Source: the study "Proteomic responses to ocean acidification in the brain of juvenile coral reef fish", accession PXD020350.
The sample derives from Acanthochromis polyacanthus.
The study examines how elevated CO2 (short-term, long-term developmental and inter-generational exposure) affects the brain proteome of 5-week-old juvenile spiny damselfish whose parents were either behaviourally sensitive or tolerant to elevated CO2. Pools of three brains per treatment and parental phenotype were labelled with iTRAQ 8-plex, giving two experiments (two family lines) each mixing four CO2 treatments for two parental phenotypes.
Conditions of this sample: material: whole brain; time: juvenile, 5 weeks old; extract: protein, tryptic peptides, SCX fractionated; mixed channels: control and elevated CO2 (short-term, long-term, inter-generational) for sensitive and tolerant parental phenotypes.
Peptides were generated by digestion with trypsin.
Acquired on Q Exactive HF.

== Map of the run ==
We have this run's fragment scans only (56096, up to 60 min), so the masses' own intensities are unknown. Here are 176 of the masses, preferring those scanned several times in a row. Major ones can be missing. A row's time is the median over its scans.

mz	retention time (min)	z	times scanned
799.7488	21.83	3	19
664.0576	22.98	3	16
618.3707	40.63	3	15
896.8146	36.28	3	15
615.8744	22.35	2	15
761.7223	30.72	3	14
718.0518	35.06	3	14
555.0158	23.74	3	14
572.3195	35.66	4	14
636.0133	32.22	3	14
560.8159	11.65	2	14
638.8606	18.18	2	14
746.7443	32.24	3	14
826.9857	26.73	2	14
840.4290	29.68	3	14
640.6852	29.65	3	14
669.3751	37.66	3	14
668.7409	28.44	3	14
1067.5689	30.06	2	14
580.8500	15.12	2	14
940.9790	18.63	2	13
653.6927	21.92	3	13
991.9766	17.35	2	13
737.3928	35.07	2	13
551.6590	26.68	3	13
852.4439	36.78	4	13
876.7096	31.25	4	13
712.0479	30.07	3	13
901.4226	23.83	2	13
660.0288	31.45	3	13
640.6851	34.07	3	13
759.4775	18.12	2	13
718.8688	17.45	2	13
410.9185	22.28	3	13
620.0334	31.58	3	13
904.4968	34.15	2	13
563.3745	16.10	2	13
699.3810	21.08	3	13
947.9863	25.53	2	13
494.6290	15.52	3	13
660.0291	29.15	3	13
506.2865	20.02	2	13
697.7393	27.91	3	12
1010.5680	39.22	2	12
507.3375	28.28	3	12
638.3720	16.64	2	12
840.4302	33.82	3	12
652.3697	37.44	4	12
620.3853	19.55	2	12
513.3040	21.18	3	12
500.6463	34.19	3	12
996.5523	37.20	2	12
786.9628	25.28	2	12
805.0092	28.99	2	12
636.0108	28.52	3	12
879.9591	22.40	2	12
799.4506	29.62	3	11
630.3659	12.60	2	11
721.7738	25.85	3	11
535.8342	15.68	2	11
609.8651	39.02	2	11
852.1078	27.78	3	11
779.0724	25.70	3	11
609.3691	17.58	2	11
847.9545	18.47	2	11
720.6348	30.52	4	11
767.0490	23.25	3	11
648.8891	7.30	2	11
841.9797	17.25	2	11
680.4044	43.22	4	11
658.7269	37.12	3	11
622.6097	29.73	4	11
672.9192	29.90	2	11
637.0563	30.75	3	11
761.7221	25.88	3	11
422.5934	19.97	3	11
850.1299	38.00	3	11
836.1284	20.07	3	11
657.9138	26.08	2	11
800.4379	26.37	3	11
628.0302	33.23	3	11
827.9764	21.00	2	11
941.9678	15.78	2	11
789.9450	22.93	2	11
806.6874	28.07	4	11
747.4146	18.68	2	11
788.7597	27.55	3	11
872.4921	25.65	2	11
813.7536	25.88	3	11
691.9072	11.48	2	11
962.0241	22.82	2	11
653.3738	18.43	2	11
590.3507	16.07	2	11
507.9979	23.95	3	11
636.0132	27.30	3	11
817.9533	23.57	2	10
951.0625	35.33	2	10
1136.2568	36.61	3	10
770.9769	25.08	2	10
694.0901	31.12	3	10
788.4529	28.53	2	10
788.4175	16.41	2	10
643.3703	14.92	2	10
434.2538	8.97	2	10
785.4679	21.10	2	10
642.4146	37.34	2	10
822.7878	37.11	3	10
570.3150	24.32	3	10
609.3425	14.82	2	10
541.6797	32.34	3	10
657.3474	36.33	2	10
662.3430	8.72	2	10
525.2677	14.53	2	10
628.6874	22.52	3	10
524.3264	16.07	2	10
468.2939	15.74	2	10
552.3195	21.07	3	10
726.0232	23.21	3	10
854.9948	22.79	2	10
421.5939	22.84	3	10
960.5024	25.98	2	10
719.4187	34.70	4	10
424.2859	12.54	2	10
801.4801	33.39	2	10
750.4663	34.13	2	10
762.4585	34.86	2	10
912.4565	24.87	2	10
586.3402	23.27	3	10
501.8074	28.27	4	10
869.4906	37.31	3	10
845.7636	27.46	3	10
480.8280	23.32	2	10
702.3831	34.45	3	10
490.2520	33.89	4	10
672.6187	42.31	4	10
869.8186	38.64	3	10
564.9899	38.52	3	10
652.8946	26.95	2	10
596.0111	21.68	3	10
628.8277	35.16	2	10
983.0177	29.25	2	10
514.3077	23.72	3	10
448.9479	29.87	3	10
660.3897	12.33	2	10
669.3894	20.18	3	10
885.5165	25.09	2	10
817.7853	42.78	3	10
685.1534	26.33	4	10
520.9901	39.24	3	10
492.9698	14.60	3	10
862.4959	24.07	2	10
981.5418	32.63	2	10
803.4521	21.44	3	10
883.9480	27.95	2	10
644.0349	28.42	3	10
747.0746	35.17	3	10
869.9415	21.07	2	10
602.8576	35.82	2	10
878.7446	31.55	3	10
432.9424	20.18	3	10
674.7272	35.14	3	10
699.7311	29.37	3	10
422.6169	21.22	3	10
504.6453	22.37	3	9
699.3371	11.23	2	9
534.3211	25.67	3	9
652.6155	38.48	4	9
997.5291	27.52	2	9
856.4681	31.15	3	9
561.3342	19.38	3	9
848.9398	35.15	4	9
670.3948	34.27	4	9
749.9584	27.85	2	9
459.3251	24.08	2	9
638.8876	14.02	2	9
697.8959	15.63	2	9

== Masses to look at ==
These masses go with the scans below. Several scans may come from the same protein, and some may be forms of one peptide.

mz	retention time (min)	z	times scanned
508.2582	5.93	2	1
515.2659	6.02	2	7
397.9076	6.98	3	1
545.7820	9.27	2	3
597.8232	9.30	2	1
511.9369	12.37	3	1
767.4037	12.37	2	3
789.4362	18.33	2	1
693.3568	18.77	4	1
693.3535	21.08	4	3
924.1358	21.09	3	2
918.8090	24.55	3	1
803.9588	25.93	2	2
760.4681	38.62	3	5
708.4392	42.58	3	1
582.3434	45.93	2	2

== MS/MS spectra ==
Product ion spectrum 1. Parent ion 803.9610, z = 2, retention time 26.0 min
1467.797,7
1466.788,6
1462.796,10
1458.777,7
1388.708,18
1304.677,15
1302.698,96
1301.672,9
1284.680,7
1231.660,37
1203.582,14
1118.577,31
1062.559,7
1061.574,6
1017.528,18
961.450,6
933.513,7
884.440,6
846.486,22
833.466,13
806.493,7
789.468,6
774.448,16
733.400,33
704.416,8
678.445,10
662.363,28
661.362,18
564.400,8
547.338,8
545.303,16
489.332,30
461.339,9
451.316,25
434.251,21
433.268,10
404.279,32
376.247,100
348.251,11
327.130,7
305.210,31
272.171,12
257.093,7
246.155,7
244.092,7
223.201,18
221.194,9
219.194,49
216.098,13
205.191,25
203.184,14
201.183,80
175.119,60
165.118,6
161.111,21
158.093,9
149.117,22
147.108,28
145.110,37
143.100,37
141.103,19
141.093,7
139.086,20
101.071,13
Best candidate: [+304.2054]-ALTNEISSLQAR
Estimated confidence: highly likely, 90%
Peak annotations: 101.07 [immonium Q]; 158.09 [y1-NH3]; 175.12 [y1]; 246.16 [y2]; 305.21 [intact tag]; 348.25 [a1]; 376.25 [b1]; 461.34 [a2]; 489.33 [b2]; 661.36 [y6]; 704.42 [b4]; 774.45 [y7]; 833.47 [b5]; 1017.53 [y9]; 1118.58 [y10]; 1231.66 [y11]

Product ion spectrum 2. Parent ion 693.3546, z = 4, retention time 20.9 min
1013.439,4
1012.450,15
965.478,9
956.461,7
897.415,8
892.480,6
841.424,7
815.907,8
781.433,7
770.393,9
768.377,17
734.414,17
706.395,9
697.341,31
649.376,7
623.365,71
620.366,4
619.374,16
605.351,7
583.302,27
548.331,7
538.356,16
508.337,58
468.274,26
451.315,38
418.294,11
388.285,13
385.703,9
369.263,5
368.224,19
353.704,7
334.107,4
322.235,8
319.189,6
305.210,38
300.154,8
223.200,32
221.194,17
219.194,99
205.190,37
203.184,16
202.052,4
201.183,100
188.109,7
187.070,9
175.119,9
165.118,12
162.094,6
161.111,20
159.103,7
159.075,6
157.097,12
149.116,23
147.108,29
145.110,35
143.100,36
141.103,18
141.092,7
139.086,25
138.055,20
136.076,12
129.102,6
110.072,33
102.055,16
Best candidate: [+304.2054]-YDNAEDAK[+304.2054]DALDAM[+15.9949]N[+0.9840]GK[+304.2054]
Estimated confidence: almost certain, 99%
Peak annotations: 102.06 [immonium E]; 136.08 [immonium Y]; 300.15 [DAL internal]; 305.21 [intact tag]; 334.11 [DAM[+15.9949] internal]; 353.70 [y4-CH4SO^2+]; 385.70 [y4^2+]; 451.32 [y1]; 468.27 [b1]; 508.34 [y2]; 583.30 [b2]; 605.35 [y3-H2O]; 623.37 [y3]; 697.34 [b3]; 706.40 [y4-CH4SO]; 768.38 [b4]; 770.39 [y4]; 815.91 [b9^2+]; 841.42 [y5]; 897.42 [b5]; 956.46 [y6]; 965.48 [b12^2+]; 1012.45 [b6]

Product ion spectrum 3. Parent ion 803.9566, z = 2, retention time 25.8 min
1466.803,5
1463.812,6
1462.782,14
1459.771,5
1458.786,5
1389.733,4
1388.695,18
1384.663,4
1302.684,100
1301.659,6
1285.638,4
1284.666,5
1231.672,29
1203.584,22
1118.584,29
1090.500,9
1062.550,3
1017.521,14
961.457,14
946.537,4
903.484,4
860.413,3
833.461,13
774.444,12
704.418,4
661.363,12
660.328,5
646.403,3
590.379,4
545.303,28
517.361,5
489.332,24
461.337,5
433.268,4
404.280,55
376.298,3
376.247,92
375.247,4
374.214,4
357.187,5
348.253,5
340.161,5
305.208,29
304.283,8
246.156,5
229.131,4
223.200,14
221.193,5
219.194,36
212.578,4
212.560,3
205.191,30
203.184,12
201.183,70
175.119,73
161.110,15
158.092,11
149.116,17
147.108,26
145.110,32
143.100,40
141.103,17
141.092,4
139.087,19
The same precursor as scan 1 and at about the same time. Recurring here: scan 1's b5, y1, y2, y6, y7, y9, y10 and y11.
Best candidate: [+304.2054]-ALTNEISSLQAR
Estimated confidence: almost certain, 99%
Peak annotations: 158.09 [y1-NH3]; 175.12 [y1]; 229.13 [y2-NH3]; 246.16 [y2]; 348.25 [a1]; 357.19 [y3-NH3]; 374.21 [y3]; 376.25 [b1]; 461.34 [a2]; 489.33 [b2]; 590.38 [b3]; 661.36 [y6]; 704.42 [b4]; 774.44 [y7]; 833.46 [b5]; 903.48 [y8]; 946.54 [b6]; 1017.52 [y9]; 1118.58 [y10]; 1231.67 [y11]

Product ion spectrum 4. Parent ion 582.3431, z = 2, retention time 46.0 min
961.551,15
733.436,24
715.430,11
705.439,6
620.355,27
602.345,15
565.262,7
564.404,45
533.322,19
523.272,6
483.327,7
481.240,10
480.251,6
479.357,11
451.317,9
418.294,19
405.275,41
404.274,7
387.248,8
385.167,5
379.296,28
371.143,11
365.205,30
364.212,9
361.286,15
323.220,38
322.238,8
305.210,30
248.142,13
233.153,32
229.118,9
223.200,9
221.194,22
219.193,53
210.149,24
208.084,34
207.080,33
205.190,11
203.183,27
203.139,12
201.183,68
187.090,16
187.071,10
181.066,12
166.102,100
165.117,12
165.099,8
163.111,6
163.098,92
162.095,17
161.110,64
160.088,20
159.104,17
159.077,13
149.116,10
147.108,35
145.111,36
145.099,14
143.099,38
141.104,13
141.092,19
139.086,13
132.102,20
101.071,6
Best candidate: [+304.2054]-IDSLLDAL
Estimated confidence: highly likely, 90%
Peak annotations: 132.10 [y1]; 203.14 [y2]; 305.21 [intact tag]; 418.29 [b1]; 533.32 [b2]; 602.35 [b3-H2O]; 620.36 [b3]; 705.44 [a4]; 715.43 [b4-H2O]; 733.44 [b4]; 961.55 [b6]

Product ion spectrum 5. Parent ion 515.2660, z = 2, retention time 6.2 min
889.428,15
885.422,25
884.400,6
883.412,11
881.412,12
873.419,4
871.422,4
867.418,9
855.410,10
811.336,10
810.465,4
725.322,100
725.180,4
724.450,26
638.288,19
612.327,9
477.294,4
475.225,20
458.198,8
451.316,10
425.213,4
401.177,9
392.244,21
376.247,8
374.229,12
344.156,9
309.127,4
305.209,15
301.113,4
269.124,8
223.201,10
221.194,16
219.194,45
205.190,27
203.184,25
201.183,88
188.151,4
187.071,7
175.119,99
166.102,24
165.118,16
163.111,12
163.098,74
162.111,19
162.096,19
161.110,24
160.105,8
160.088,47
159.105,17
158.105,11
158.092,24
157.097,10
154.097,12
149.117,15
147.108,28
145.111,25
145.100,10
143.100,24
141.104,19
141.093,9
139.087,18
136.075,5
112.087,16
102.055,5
Best candidate: [+304.2054]-SYGGGER
Estimated confidence: highly likely, 95%
Peak annotations: 102.06 [immonium E]; 112.09 [immonium R-NH3]; 136.08 [immonium Y]; 158.09 [y1-NH3]; 175.12 [y1]; 344.16 [y3-NH3]; 392.24 [b1]; 401.18 [y4-NH3]; 458.20 [y5-NH3]; 475.23 [y5]; 612.33 [b3]; 638.29 [y6]; 855.41 [b6]

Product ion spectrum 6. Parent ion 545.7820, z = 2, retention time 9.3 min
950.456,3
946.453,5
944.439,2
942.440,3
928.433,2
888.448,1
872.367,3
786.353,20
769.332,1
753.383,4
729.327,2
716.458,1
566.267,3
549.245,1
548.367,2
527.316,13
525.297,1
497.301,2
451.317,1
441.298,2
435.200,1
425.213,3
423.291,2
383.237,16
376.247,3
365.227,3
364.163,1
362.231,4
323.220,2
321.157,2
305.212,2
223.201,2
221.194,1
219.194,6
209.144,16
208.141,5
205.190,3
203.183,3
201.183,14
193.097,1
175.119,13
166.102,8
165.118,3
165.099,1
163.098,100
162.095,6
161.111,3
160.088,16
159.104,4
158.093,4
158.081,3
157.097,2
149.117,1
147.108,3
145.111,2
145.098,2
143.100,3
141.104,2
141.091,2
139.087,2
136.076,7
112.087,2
Best candidate: [+304.2054]-GYGGGGYR
Estimated confidence: highly likely, 90%
Peak annotations: 112.09 [immonium R-NH3]; 136.08 [immonium Y]; 158.09 [y1-NH3]; 175.12 [y1]; 305.21 [intact tag]; 321.16 [y2-NH3]; 362.23 [b1]; 435.20 [y4-NH3]; 497.30 [a2]; 525.30 [b2]; 549.25 [y6-NH3]; 566.27 [y6]; 729.33 [y7]; 753.38 [b6]

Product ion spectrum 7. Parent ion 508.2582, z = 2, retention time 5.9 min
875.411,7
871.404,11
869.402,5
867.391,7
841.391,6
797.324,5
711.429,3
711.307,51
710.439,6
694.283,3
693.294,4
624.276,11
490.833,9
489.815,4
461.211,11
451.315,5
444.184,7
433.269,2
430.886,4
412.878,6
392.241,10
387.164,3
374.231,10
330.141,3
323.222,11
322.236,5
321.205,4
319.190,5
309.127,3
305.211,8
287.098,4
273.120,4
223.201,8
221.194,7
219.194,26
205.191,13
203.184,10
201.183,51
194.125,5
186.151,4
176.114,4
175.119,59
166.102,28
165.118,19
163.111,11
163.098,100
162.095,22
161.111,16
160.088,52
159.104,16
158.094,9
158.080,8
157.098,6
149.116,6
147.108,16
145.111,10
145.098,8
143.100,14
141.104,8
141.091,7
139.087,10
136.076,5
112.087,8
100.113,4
Best candidate: [+304.2054]-SYGGGDR
Estimated confidence: highly likely, 90%
Peak annotations: 112.09 [immonium R-NH3]; 136.08 [immonium Y]; 158.09 [y1-NH3]; 175.12 [y1]; 273.12 [y2-NH3]; 305.21 [intact tag]; 330.14 [y3-NH3]; 387.16 [y4-NH3]; 392.24 [b1]; 444.18 [y5-NH3]; 461.21 [y5]; 624.28 [y6]; 841.39 [b6]

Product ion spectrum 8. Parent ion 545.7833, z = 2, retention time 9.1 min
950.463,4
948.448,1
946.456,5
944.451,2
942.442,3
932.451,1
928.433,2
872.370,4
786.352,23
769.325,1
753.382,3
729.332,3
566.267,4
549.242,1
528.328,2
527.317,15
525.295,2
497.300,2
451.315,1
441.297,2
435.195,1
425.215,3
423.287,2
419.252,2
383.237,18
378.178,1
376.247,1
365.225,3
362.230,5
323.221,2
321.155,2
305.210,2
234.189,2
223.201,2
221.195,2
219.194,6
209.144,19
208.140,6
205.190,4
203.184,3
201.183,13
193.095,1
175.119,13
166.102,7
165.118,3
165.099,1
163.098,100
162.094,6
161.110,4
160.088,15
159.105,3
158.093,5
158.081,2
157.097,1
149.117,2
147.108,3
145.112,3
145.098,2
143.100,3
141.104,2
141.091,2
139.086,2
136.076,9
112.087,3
Same precursor as scan 6 and at about the same time. The peaks in common include that scan's b1, b2, b6, y1, y6 and y7.
Best candidate: [+304.2054]-GYGGGGYR
Estimated confidence: highly likely, 90%
Peak annotations: 112.09 [immonium R-NH3]; 136.08 [immonium Y]; 158.09 [y1-NH3]; 175.12 [y1]; 305.21 [intact tag]; 321.16 [y2-NH3]; 362.23 [b1]; 378.18 [y3-NH3]; 435.20 [y4-NH3]; 497.30 [a2]; 525.30 [b2]; 549.24 [y6-NH3]; 566.27 [y6]; 729.33 [y7]; 753.38 [b6]

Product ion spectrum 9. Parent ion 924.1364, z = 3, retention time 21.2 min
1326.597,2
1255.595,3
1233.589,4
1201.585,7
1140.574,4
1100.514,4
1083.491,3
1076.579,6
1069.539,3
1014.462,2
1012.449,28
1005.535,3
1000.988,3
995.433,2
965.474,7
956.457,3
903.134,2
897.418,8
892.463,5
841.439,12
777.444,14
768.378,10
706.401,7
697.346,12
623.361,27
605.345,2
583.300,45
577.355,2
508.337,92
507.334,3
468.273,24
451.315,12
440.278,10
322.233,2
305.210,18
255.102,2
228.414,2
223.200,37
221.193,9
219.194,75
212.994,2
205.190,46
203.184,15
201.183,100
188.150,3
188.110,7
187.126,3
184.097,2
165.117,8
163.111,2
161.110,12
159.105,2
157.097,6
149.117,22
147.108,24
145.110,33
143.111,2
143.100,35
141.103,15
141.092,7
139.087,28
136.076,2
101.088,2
The same neutral mass as scan 2, in a different charge state and at about the same time. The peaks in common include that scan's b5, b6, b12^2+, y1, y2, y3, y5 and y6.
Best candidate: [+304.2054]-YDNAEDAK[+304.2054]DALDAM[+15.9949]N[+0.9840]GK[+304.2054]
Estimated confidence: almost certain, 99%
Peak annotations: 136.08 [immonium Y]; 305.21 [intact tag]; 440.28 [a1]; 451.32 [y1]; 468.27 [b1]; 508.34 [y2]; 583.30 [b2]; 623.36 [y3]; 697.35 [b3]; 706.40 [y4-CH4SO]; 768.38 [b4]; 841.44 [y5]; 892.46 [y6-CH4SO]; 897.42 [b5]; 956.46 [y6]; 965.47 [b12^2+]; 995.43 [b6-NH3]; 1000.99 [b13^2+]; 1012.45 [b6]; 1069.54 [y7]; 1076.58 [y8-CH4SO]; 1083.49 [b7]; 1140.57 [y8]; 1255.60 [y9]

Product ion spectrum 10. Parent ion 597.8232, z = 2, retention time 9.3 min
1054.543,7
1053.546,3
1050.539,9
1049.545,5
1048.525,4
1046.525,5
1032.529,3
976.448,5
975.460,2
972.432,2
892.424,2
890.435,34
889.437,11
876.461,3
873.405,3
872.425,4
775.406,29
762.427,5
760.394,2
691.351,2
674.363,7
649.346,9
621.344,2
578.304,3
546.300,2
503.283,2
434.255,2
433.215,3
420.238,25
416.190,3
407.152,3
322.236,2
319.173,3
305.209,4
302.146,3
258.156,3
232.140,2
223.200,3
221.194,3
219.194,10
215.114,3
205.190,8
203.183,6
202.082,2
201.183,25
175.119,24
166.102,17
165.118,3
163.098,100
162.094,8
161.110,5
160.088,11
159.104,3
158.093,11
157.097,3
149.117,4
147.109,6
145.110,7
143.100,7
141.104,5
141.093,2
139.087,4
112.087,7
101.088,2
Best candidate: [+304.2054]-DTGALNSGR
Estimated confidence: almost certain, 99%
Peak annotations: 112.09 [immonium R-NH3]; 158.09 [y1-NH3]; 175.12 [y1]; 215.11 [y2-NH3]; 232.14 [y2]; 302.15 [y3-NH3]; 319.17 [y3]; 416.19 [y4-NH3]; 420.24 [b1]; 433.22 [y4]; 546.30 [y5]; 578.30 [b3]; 649.35 [b4]; 674.36 [y7]; 762.43 [b5]; 775.41 [y8]

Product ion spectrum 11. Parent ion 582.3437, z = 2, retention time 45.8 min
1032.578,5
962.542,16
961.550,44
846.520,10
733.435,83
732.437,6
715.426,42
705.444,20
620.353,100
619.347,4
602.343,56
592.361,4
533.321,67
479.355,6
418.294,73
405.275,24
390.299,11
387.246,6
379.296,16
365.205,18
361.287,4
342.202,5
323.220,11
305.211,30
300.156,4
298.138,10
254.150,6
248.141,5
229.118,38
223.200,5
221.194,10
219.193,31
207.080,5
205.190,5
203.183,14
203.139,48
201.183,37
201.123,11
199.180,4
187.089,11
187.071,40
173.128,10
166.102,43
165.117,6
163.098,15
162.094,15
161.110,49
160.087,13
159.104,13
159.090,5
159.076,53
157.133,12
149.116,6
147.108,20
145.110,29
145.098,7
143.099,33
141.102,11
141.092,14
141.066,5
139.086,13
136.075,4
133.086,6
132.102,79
Same precursor as scan 4 and at about the same time. Recurring here: scan 4's b1, b2, b3, b4, b6, y1 and y2.
Best candidate: [+304.2054]-IDSLLDAL
Estimated confidence: almost certain, 99%
Peak annotations: 132.10 [y1]; 159.08 [DA-CO internal]; 173.13 [SL-CO internal]; 187.07 [DA internal]; 201.12 [SL internal]; 203.14 [y2]; 229.12 [LD internal]; 300.16 [y3-H2O]; 305.21 [intact tag]; 342.20 [LLD internal]; 390.30 [a1]; 418.29 [b1]; 533.32 [b2]; 592.36 [a3]; 602.34 [b3-H2O]; 620.35 [b3]; 705.44 [a4]; 715.43 [b4-H2O]; 733.44 [b4]; 846.52 [b5]; 961.55 [b6]; 1032.58 [b7]

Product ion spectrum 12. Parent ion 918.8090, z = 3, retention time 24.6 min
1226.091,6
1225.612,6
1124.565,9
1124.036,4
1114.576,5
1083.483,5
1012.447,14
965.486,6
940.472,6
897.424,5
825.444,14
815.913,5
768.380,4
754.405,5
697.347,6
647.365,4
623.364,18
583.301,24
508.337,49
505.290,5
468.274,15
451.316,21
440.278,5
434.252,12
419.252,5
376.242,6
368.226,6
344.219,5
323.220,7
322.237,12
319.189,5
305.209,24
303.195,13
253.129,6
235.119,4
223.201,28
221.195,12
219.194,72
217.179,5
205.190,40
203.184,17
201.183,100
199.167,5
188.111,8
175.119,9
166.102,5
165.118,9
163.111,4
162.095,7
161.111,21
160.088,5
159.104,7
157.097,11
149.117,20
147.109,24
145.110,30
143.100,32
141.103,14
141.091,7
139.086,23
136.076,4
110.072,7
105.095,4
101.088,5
Against scan 9, the neutral mass is about 15.98 Da lighter. The peaks in common include that scan's b4, b5, b6, b7, b12^2+, y1, y2 and y3. Shifted by that mass: scan 9's y5 to 825.44, y6 to 940.47.
Best candidate: [+304.2054]-YDNAEDAK[+304.2054]DALDAMN[+0.9840]GK[+304.2054]
Estimated confidence: almost certain, 99%
Peak annotations: 136.08 [immonium Y]; 305.21 [intact tag]; 440.28 [a1]; 451.32 [y1]; 468.27 [b1]; 508.34 [y2]; 583.30 [b2]; 623.36 [y3]; 697.35 [b3]; 754.41 [y4]; 768.38 [b4]; 815.91 [b9^2+]; 825.44 [y5]; 897.42 [b5]; 940.47 [y6]; 965.49 [b12^2+]; 1012.45 [b6]; 1083.48 [b7]; 1124.04 [b15^2+]

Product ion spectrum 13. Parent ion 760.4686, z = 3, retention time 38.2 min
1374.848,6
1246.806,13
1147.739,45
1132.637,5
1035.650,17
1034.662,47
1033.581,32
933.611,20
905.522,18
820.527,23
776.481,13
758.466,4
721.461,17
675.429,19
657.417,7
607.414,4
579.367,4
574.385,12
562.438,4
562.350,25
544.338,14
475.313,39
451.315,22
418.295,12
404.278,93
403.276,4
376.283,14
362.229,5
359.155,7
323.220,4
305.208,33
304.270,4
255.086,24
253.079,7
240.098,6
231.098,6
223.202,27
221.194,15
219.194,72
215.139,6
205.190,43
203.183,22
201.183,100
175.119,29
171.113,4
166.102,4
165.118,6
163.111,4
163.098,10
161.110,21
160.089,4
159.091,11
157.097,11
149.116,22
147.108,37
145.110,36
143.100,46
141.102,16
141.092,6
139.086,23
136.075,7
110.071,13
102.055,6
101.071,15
Best candidate: [+304.2054]-VASITEQVLTLVNK[+304.2054]R
Estimated confidence: almost certain, 99%
Peak annotations: 101.07 [immonium Q]; 102.06 [immonium E]; 175.12 [y1]; 215.14 [IT internal]; 231.10 [TE internal]; 359.16 [TEQ internal]; 376.28 [a1]; 404.28 [b1]; 475.31 [b2]; 544.34 [b3-H2O]; 562.35 [b3]; 574.39 [y7^2+]; 607.41 [y2]; 657.42 [b4-H2O]; 675.43 [b4]; 721.46 [y3]; 758.47 [b5-H2O]; 776.48 [b5]; 820.53 [y4]; 905.52 [b6]; 933.61 [y5]; 1033.58 [b7]; 1034.66 [y6]; 1132.64 [b8]; 1147.74 [y7]; 1246.81 [y8]; 1374.85 [y9]

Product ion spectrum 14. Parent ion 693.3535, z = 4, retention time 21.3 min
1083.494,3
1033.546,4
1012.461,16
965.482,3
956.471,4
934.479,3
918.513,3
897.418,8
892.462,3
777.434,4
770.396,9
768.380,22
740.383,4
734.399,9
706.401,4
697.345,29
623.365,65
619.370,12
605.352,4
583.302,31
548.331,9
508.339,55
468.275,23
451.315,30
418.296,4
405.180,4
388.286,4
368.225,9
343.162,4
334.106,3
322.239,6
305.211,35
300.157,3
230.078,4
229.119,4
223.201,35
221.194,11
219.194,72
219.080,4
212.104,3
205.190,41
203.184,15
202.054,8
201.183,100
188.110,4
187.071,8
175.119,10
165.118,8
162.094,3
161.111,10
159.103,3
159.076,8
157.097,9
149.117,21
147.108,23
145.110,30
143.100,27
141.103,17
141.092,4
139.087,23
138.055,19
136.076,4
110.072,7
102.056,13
Same neutral mass as scan 9, at another charge and at about the same time. Shared peaks include scan 9's b5, b6, b7, b12^2+, y1, y2, y3 and y6.
Best candidate: [+304.2054]-YDNAEDAK[+304.2054]DALDAM[+15.9949]N[+0.9840]GK[+304.2054]
Estimated confidence: almost certain, 99%
Peak annotations: 102.06 [immonium E]; 136.08 [immonium Y]; 300.16 [DAL internal]; 305.21 [intact tag]; 334.11 [DAM[+15.9949] internal]; 451.32 [y1]; 468.28 [b1]; 508.34 [y2]; 583.30 [b2]; 605.35 [y3-H2O]; 619.37 [DAK[+304.2054] internal]; 623.37 [y3]; 697.35 [b3]; 706.40 [y4-CH4SO]; 734.40 [DAK[+304.2054]D internal]; 740.38 [a4]; 768.38 [b4]; 770.40 [y4]; 777.43 [y5-CH4SO]; 892.46 [y6-CH4SO]; 897.42 [b5]; 956.47 [y6]; 965.48 [b12^2+]; 1012.46 [b6]; 1083.49 [b7]

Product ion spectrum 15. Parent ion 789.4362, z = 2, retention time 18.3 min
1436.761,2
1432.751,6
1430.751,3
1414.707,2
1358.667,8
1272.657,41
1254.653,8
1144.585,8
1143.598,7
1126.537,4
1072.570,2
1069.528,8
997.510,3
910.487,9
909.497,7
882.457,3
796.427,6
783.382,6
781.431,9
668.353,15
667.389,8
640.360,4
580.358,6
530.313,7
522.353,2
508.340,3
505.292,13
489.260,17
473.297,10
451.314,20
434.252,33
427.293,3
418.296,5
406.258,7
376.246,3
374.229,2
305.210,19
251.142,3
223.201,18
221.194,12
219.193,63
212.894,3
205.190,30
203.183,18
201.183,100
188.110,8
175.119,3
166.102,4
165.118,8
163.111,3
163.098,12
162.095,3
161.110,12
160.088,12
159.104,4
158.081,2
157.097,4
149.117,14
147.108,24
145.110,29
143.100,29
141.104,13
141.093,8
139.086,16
Best candidate: [+304.2054]-EAYIESEK[+304.2054] picked at isotope +1
Estimated confidence: almost certain, 99%
Peak annotations: 305.21 [intact tag]; 406.26 [a1]; 434.25 [b1]; 451.31 [y1]; 505.29 [b2]; 580.36 [y2]; 640.36 [a3]; 667.39 [y3]; 668.35 [b3]; 781.43 [b4]; 796.43 [y4]; 909.50 [y5]; 910.49 [b5]; 997.51 [b6]; 1072.57 [y6]; 1126.54 [b7]; 1143.60 [y7]

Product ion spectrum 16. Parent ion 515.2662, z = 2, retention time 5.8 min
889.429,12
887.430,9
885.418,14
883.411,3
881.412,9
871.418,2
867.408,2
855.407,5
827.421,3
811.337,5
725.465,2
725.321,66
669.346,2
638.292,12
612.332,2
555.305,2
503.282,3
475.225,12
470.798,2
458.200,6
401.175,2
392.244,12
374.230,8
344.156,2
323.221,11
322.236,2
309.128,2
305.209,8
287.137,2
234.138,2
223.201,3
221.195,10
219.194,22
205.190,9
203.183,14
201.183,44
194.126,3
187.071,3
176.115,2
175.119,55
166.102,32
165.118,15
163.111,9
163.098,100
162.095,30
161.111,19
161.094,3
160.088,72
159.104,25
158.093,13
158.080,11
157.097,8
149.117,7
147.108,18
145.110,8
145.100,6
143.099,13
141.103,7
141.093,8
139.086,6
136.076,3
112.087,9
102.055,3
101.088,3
The same precursor as scan 5 and at about the same time. The peaks in common include scan 5's b1, b3, b6, y1, y5 and y6.
Best candidate: [+304.2054]-SYGGGER
Estimated confidence: almost certain, 98%
Peak annotations: 102.06 [immonium E]; 112.09 [immonium R-NH3]; 136.08 [immonium Y]; 158.09 [y1-NH3]; 175.12 [y1]; 287.14 [y2-NH3]; 305.21 [intact tag]; 344.16 [y3-NH3]; 392.24 [b1]; 401.18 [y4-NH3]; 458.20 [y5-NH3]; 475.23 [y5]; 555.31 [b2]; 612.33 [b3]; 638.29 [y6]; 669.35 [b4]; 827.42 [a6]; 855.41 [b6]

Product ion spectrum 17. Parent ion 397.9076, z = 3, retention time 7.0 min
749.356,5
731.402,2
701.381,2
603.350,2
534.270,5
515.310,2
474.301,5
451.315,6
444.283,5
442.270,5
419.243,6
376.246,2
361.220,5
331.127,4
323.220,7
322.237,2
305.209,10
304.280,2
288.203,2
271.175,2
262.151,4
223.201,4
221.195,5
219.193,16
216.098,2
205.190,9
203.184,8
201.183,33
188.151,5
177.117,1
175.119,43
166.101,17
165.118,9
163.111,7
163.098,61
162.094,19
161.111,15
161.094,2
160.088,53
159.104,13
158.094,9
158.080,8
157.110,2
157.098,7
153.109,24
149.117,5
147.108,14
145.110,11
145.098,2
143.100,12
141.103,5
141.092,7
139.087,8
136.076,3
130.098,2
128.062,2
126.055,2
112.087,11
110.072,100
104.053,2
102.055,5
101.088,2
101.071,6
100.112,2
Best candidate: [+304.2054]-RQELVSR
Estimated confidence: highly likely, 90%
Peak annotations: 101.07 [immonium Q]; 102.06 [immonium E]; 112.09 [immonium R-NH3]; 157.11 [y1-H2O]; 158.09 [y1-NH3]; 175.12 [y1]; 262.15 [y2]; 361.22 [y3]; 474.30 [y4]; 603.35 [y5]; 701.38 [b3-NH3]; 731.40 [y6]

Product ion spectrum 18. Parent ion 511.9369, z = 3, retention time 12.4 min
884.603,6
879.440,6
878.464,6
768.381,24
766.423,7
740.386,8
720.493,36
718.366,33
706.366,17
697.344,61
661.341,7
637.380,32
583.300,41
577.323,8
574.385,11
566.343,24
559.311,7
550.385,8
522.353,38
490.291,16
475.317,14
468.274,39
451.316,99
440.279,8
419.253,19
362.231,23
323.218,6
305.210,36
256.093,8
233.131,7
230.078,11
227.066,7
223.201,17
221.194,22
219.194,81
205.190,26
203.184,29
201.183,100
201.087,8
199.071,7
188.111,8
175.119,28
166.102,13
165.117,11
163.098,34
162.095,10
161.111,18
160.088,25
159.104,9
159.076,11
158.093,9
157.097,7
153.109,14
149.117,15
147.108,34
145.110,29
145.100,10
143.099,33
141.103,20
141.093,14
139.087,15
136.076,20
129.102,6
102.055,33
Against scan 12, this peptide measures about 1220.62 Da lighter. Recurring here: scan 12's b1, b2, b3, b4 and y1.
Best candidate: [+304.2054]-YDNAEDAK[+304.2054]
Estimated confidence: almost certain, 99%
Peak annotations: 102.06 [immonium E]; 136.08 [immonium Y]; 305.21 [intact tag]; 440.28 [a1]; 451.32 [y1]; 468.27 [b1]; 522.35 [y2]; 583.30 [b2]; 637.38 [y3]; 697.34 [b3]; 740.39 [a4]; 766.42 [y4]; 768.38 [b4]

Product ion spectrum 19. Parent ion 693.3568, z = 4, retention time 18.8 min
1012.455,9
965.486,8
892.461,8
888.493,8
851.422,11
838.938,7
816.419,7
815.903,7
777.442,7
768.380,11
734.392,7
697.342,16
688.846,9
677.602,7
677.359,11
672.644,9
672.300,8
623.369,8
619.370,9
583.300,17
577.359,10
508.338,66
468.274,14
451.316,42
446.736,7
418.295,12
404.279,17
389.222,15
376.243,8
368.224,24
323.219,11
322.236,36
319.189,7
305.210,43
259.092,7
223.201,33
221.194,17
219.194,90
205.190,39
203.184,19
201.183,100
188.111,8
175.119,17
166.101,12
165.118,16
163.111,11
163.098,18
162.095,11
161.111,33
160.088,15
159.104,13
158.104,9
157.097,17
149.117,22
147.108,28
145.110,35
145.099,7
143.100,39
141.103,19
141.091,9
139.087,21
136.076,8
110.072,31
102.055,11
Same precursor as scan 2, but 2 min earlier. Shared peaks include that scan's b3, b4, b6, b9^2+, b12^2+, y1, y2 and y3.
Best candidate: [+304.2054]-YDNAEDAK[+304.2054]DALDAM[+15.9949]N[+0.9840]GK[+304.2054]
Estimated confidence: highly likely, 85%
Peak annotations: 102.06 [immonium E]; 136.08 [immonium Y]; 305.21 [intact tag]; 451.32 [y1]; 468.27 [b1]; 508.34 [y2]; 583.30 [b2]; 623.37 [y3]; 688.85 [prec-H2O^4+]; 697.34 [b3]; 768.38 [b4]; 777.44 [y5-CH4SO]; 815.90 [b9^2+]; 851.42 [b10^2+]; 892.46 [y6-CH4SO]; 965.49 [b12^2+]; 1012.46 [b6]

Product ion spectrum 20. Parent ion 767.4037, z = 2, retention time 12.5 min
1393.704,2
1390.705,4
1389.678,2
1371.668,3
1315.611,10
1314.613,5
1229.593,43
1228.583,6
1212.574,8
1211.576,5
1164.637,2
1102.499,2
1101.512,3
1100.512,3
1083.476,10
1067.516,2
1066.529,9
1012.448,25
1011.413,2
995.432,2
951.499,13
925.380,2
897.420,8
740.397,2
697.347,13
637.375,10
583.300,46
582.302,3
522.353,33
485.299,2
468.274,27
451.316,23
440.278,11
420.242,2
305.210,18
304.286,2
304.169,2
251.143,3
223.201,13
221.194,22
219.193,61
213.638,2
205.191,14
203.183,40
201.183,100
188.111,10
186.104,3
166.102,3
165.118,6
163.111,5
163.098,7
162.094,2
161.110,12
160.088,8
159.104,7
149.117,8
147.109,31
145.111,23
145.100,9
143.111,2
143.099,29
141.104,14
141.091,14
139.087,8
The same neutral mass as scan 18, in a different charge state and at about the same time. The peaks in common include that scan's b1, b2, b3, y1, y2 and y3.
Best candidate: [+304.2054]-YDNAEDAK[+304.2054]
Estimated confidence: almost certain, 99%
Peak annotations: 305.21 [intact tag]; 440.28 [a1]; 451.32 [y1]; 468.27 [b1]; 522.35 [y2]; 583.30 [b2]; 637.38 [y3]; 697.35 [b3]; 897.42 [b5]; 951.50 [y6]; 1012.45 [b6]; 1066.53 [y7]; 1083.48 [b7]

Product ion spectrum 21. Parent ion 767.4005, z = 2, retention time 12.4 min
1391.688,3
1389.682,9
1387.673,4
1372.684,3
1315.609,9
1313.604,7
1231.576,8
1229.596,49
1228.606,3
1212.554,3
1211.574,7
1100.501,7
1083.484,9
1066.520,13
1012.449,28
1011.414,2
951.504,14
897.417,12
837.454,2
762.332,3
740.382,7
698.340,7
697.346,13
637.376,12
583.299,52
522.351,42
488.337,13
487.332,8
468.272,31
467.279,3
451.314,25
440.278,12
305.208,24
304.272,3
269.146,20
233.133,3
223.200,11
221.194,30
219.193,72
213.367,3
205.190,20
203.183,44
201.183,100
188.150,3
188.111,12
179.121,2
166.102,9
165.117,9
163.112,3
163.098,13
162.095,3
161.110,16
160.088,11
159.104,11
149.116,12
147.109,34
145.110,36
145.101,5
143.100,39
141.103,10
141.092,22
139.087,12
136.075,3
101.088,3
The same neutral mass as scan 18, in a different charge state and at about the same time. Recurring here: scan 18's b1, b2, b3, y1, y2 and y3.
Best candidate: [+304.2054]-YDNAEDAK[+304.2054]
Estimated confidence: almost certain, 99%
Peak annotations: 136.08 [immonium Y]; 305.21 [intact tag]; 440.28 [a1]; 451.31 [y1]; 468.27 [b1]; 522.35 [y2]; 583.30 [b2]; 637.38 [y3]; 697.35 [b3]; 837.45 [y5]; 897.42 [b5]; 951.50 [y6]; 1012.45 [b6]; 1066.52 [y7]; 1083.48 [b7]

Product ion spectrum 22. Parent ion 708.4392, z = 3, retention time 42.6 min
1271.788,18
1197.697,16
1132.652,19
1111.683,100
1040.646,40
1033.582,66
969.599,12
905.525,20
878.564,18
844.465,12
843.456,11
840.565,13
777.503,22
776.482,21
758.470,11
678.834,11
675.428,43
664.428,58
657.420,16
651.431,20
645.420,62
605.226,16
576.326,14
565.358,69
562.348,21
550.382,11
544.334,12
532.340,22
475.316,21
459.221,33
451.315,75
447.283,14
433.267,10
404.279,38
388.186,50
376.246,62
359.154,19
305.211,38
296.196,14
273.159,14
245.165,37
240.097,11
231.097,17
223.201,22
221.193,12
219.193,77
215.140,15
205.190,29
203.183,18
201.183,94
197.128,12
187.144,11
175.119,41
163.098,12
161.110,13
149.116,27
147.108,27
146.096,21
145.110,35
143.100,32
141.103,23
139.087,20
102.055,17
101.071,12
Relative to scan 13, this peptide measures about 156.09 Da lighter. Recurring here: scan 13's b1, b2, b3, b4, b5, b6, b7 and b8. Shifted by that mass: scan 13's y2 to 451.32 (y1 here), y3 to 565.36 (y2 here), y4 to 664.43 (y3 here), y6 to 878.56 (y5 here).
Best candidate: [+304.2054]-VASITEQVLTLVNK[+304.2054]
Estimated confidence: highly likely, 90%
Peak annotations: 101.07 [immonium Q]; 102.06 [immonium E]; 305.21 [intact tag]; 359.15 [TEQ internal]; 404.28 [b1]; 451.32 [y1]; 475.32 [b2]; 544.33 [b3-H2O]; 562.35 [b3]; 565.36 [y2]; 657.42 [b4-H2O]; 664.43 [y3]; 675.43 [b4]; 758.47 [b5-H2O]; 776.48 [b5]; 777.50 [y4]; 878.56 [y5]; 905.53 [b6]; 1033.58 [b7]; 1132.65 [b8]

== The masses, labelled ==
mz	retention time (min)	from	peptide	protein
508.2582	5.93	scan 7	[+304.2054]-SYGGGDR	Cold inducible RNA binding protein a (A0A3Q1EH36)
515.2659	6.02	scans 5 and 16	[+304.2054]-SYGGGER	Cold inducible RNA binding protein a (A0A3Q1EH36)
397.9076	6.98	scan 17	[+304.2054]-RQELVSR	Dolichyl-diphosphooligosaccharide--protein glycosyltransferase subunit 1 (A0A3Q1ECQ9)
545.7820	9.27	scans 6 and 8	[+304.2054]-GYGGGGYR	Cold inducible RNA binding protein a (A0A3Q1EH36)
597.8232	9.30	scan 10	[+304.2054]-DTGALNSGR	Dolichyl-diphosphooligosaccharide--protein glycosyltransferase subunit 1 (A0A3Q1ECQ9)
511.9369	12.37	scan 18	[+304.2054]-YDNAEDAK[+304.2054]	Cold inducible RNA binding protein a (A0A3Q1EH36)
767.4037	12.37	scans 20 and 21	[+304.2054]-YDNAEDAK[+304.2054]	Cold inducible RNA binding protein a (A0A3Q1EH36)
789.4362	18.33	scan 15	[+304.2054]-EAYIESEK[+304.2054] picked at isotope +1	Dolichyl-diphosphooligosaccharide--protein glycosyltransferase subunit 1 (A0A3Q1ECQ9)
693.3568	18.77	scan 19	[+304.2054]-YDNAEDAK[+304.2054]DALDAM[+15.9949]N[+0.9840]GK[+304.2054]	Cold inducible RNA binding protein a (A0A3Q1EH36)
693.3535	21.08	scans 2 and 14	[+304.2054]-YDNAEDAK[+304.2054]DALDAM[+15.9949]N[+0.9840]GK[+304.2054]	Cold inducible RNA binding protein a (A0A3Q1EH36)
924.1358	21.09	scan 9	[+304.2054]-YDNAEDAK[+304.2054]DALDAM[+15.9949]N[+0.9840]GK[+304.2054]	Cold inducible RNA binding protein a (A0A3Q1EH36)
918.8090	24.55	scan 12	[+304.2054]-YDNAEDAK[+304.2054]DALDAMN[+0.9840]GK[+304.2054]	Cold inducible RNA binding protein a (A0A3Q1EH36)
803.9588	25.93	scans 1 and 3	[+304.2054]-ALTNEISSLQAR	Dolichyl-diphosphooligosaccharide--protein glycosyltransferase subunit 1 (A0A3Q1ECQ9)
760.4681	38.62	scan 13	[+304.2054]-VASITEQVLTLVNK[+304.2054]R	Dolichyl-diphosphooligosaccharide--protein glycosyltransferase subunit 1 (A0A3Q1ECQ9)
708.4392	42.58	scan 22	[+304.2054]-VASITEQVLTLVNK[+304.2054]	Dolichyl-diphosphooligosaccharide--protein glycosyltransferase subunit 1 (A0A3Q1ECQ9)
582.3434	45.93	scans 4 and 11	[+304.2054]-IDSLLDAL	Dolichyl-diphosphooligosaccharide--protein glycosyltransferase subunit 1 (A0A3Q1ECQ9)

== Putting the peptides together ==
- Scans 1, 3, 4, 10, 11, 13, 15, 17 and 22: 7 peptides of Dolichyl-diphosphooligosaccharide--protein glycosyltransferase subunit 1 (A0A3Q1ECQ9). These scans cover residues 468-482, 501-509, 518-529, 573-580 and 586-600 of its 600 residues.
- Scans 2, 5, 6, 7, 8, 9, 12, 14, 16, 18, 19, 20 and 21: 5 peptides of Cold inducible RNA binding protein a (A0A3Q1EH36). These scans cover residues 53-69, 132-138 and 146-160 of its 214 residues.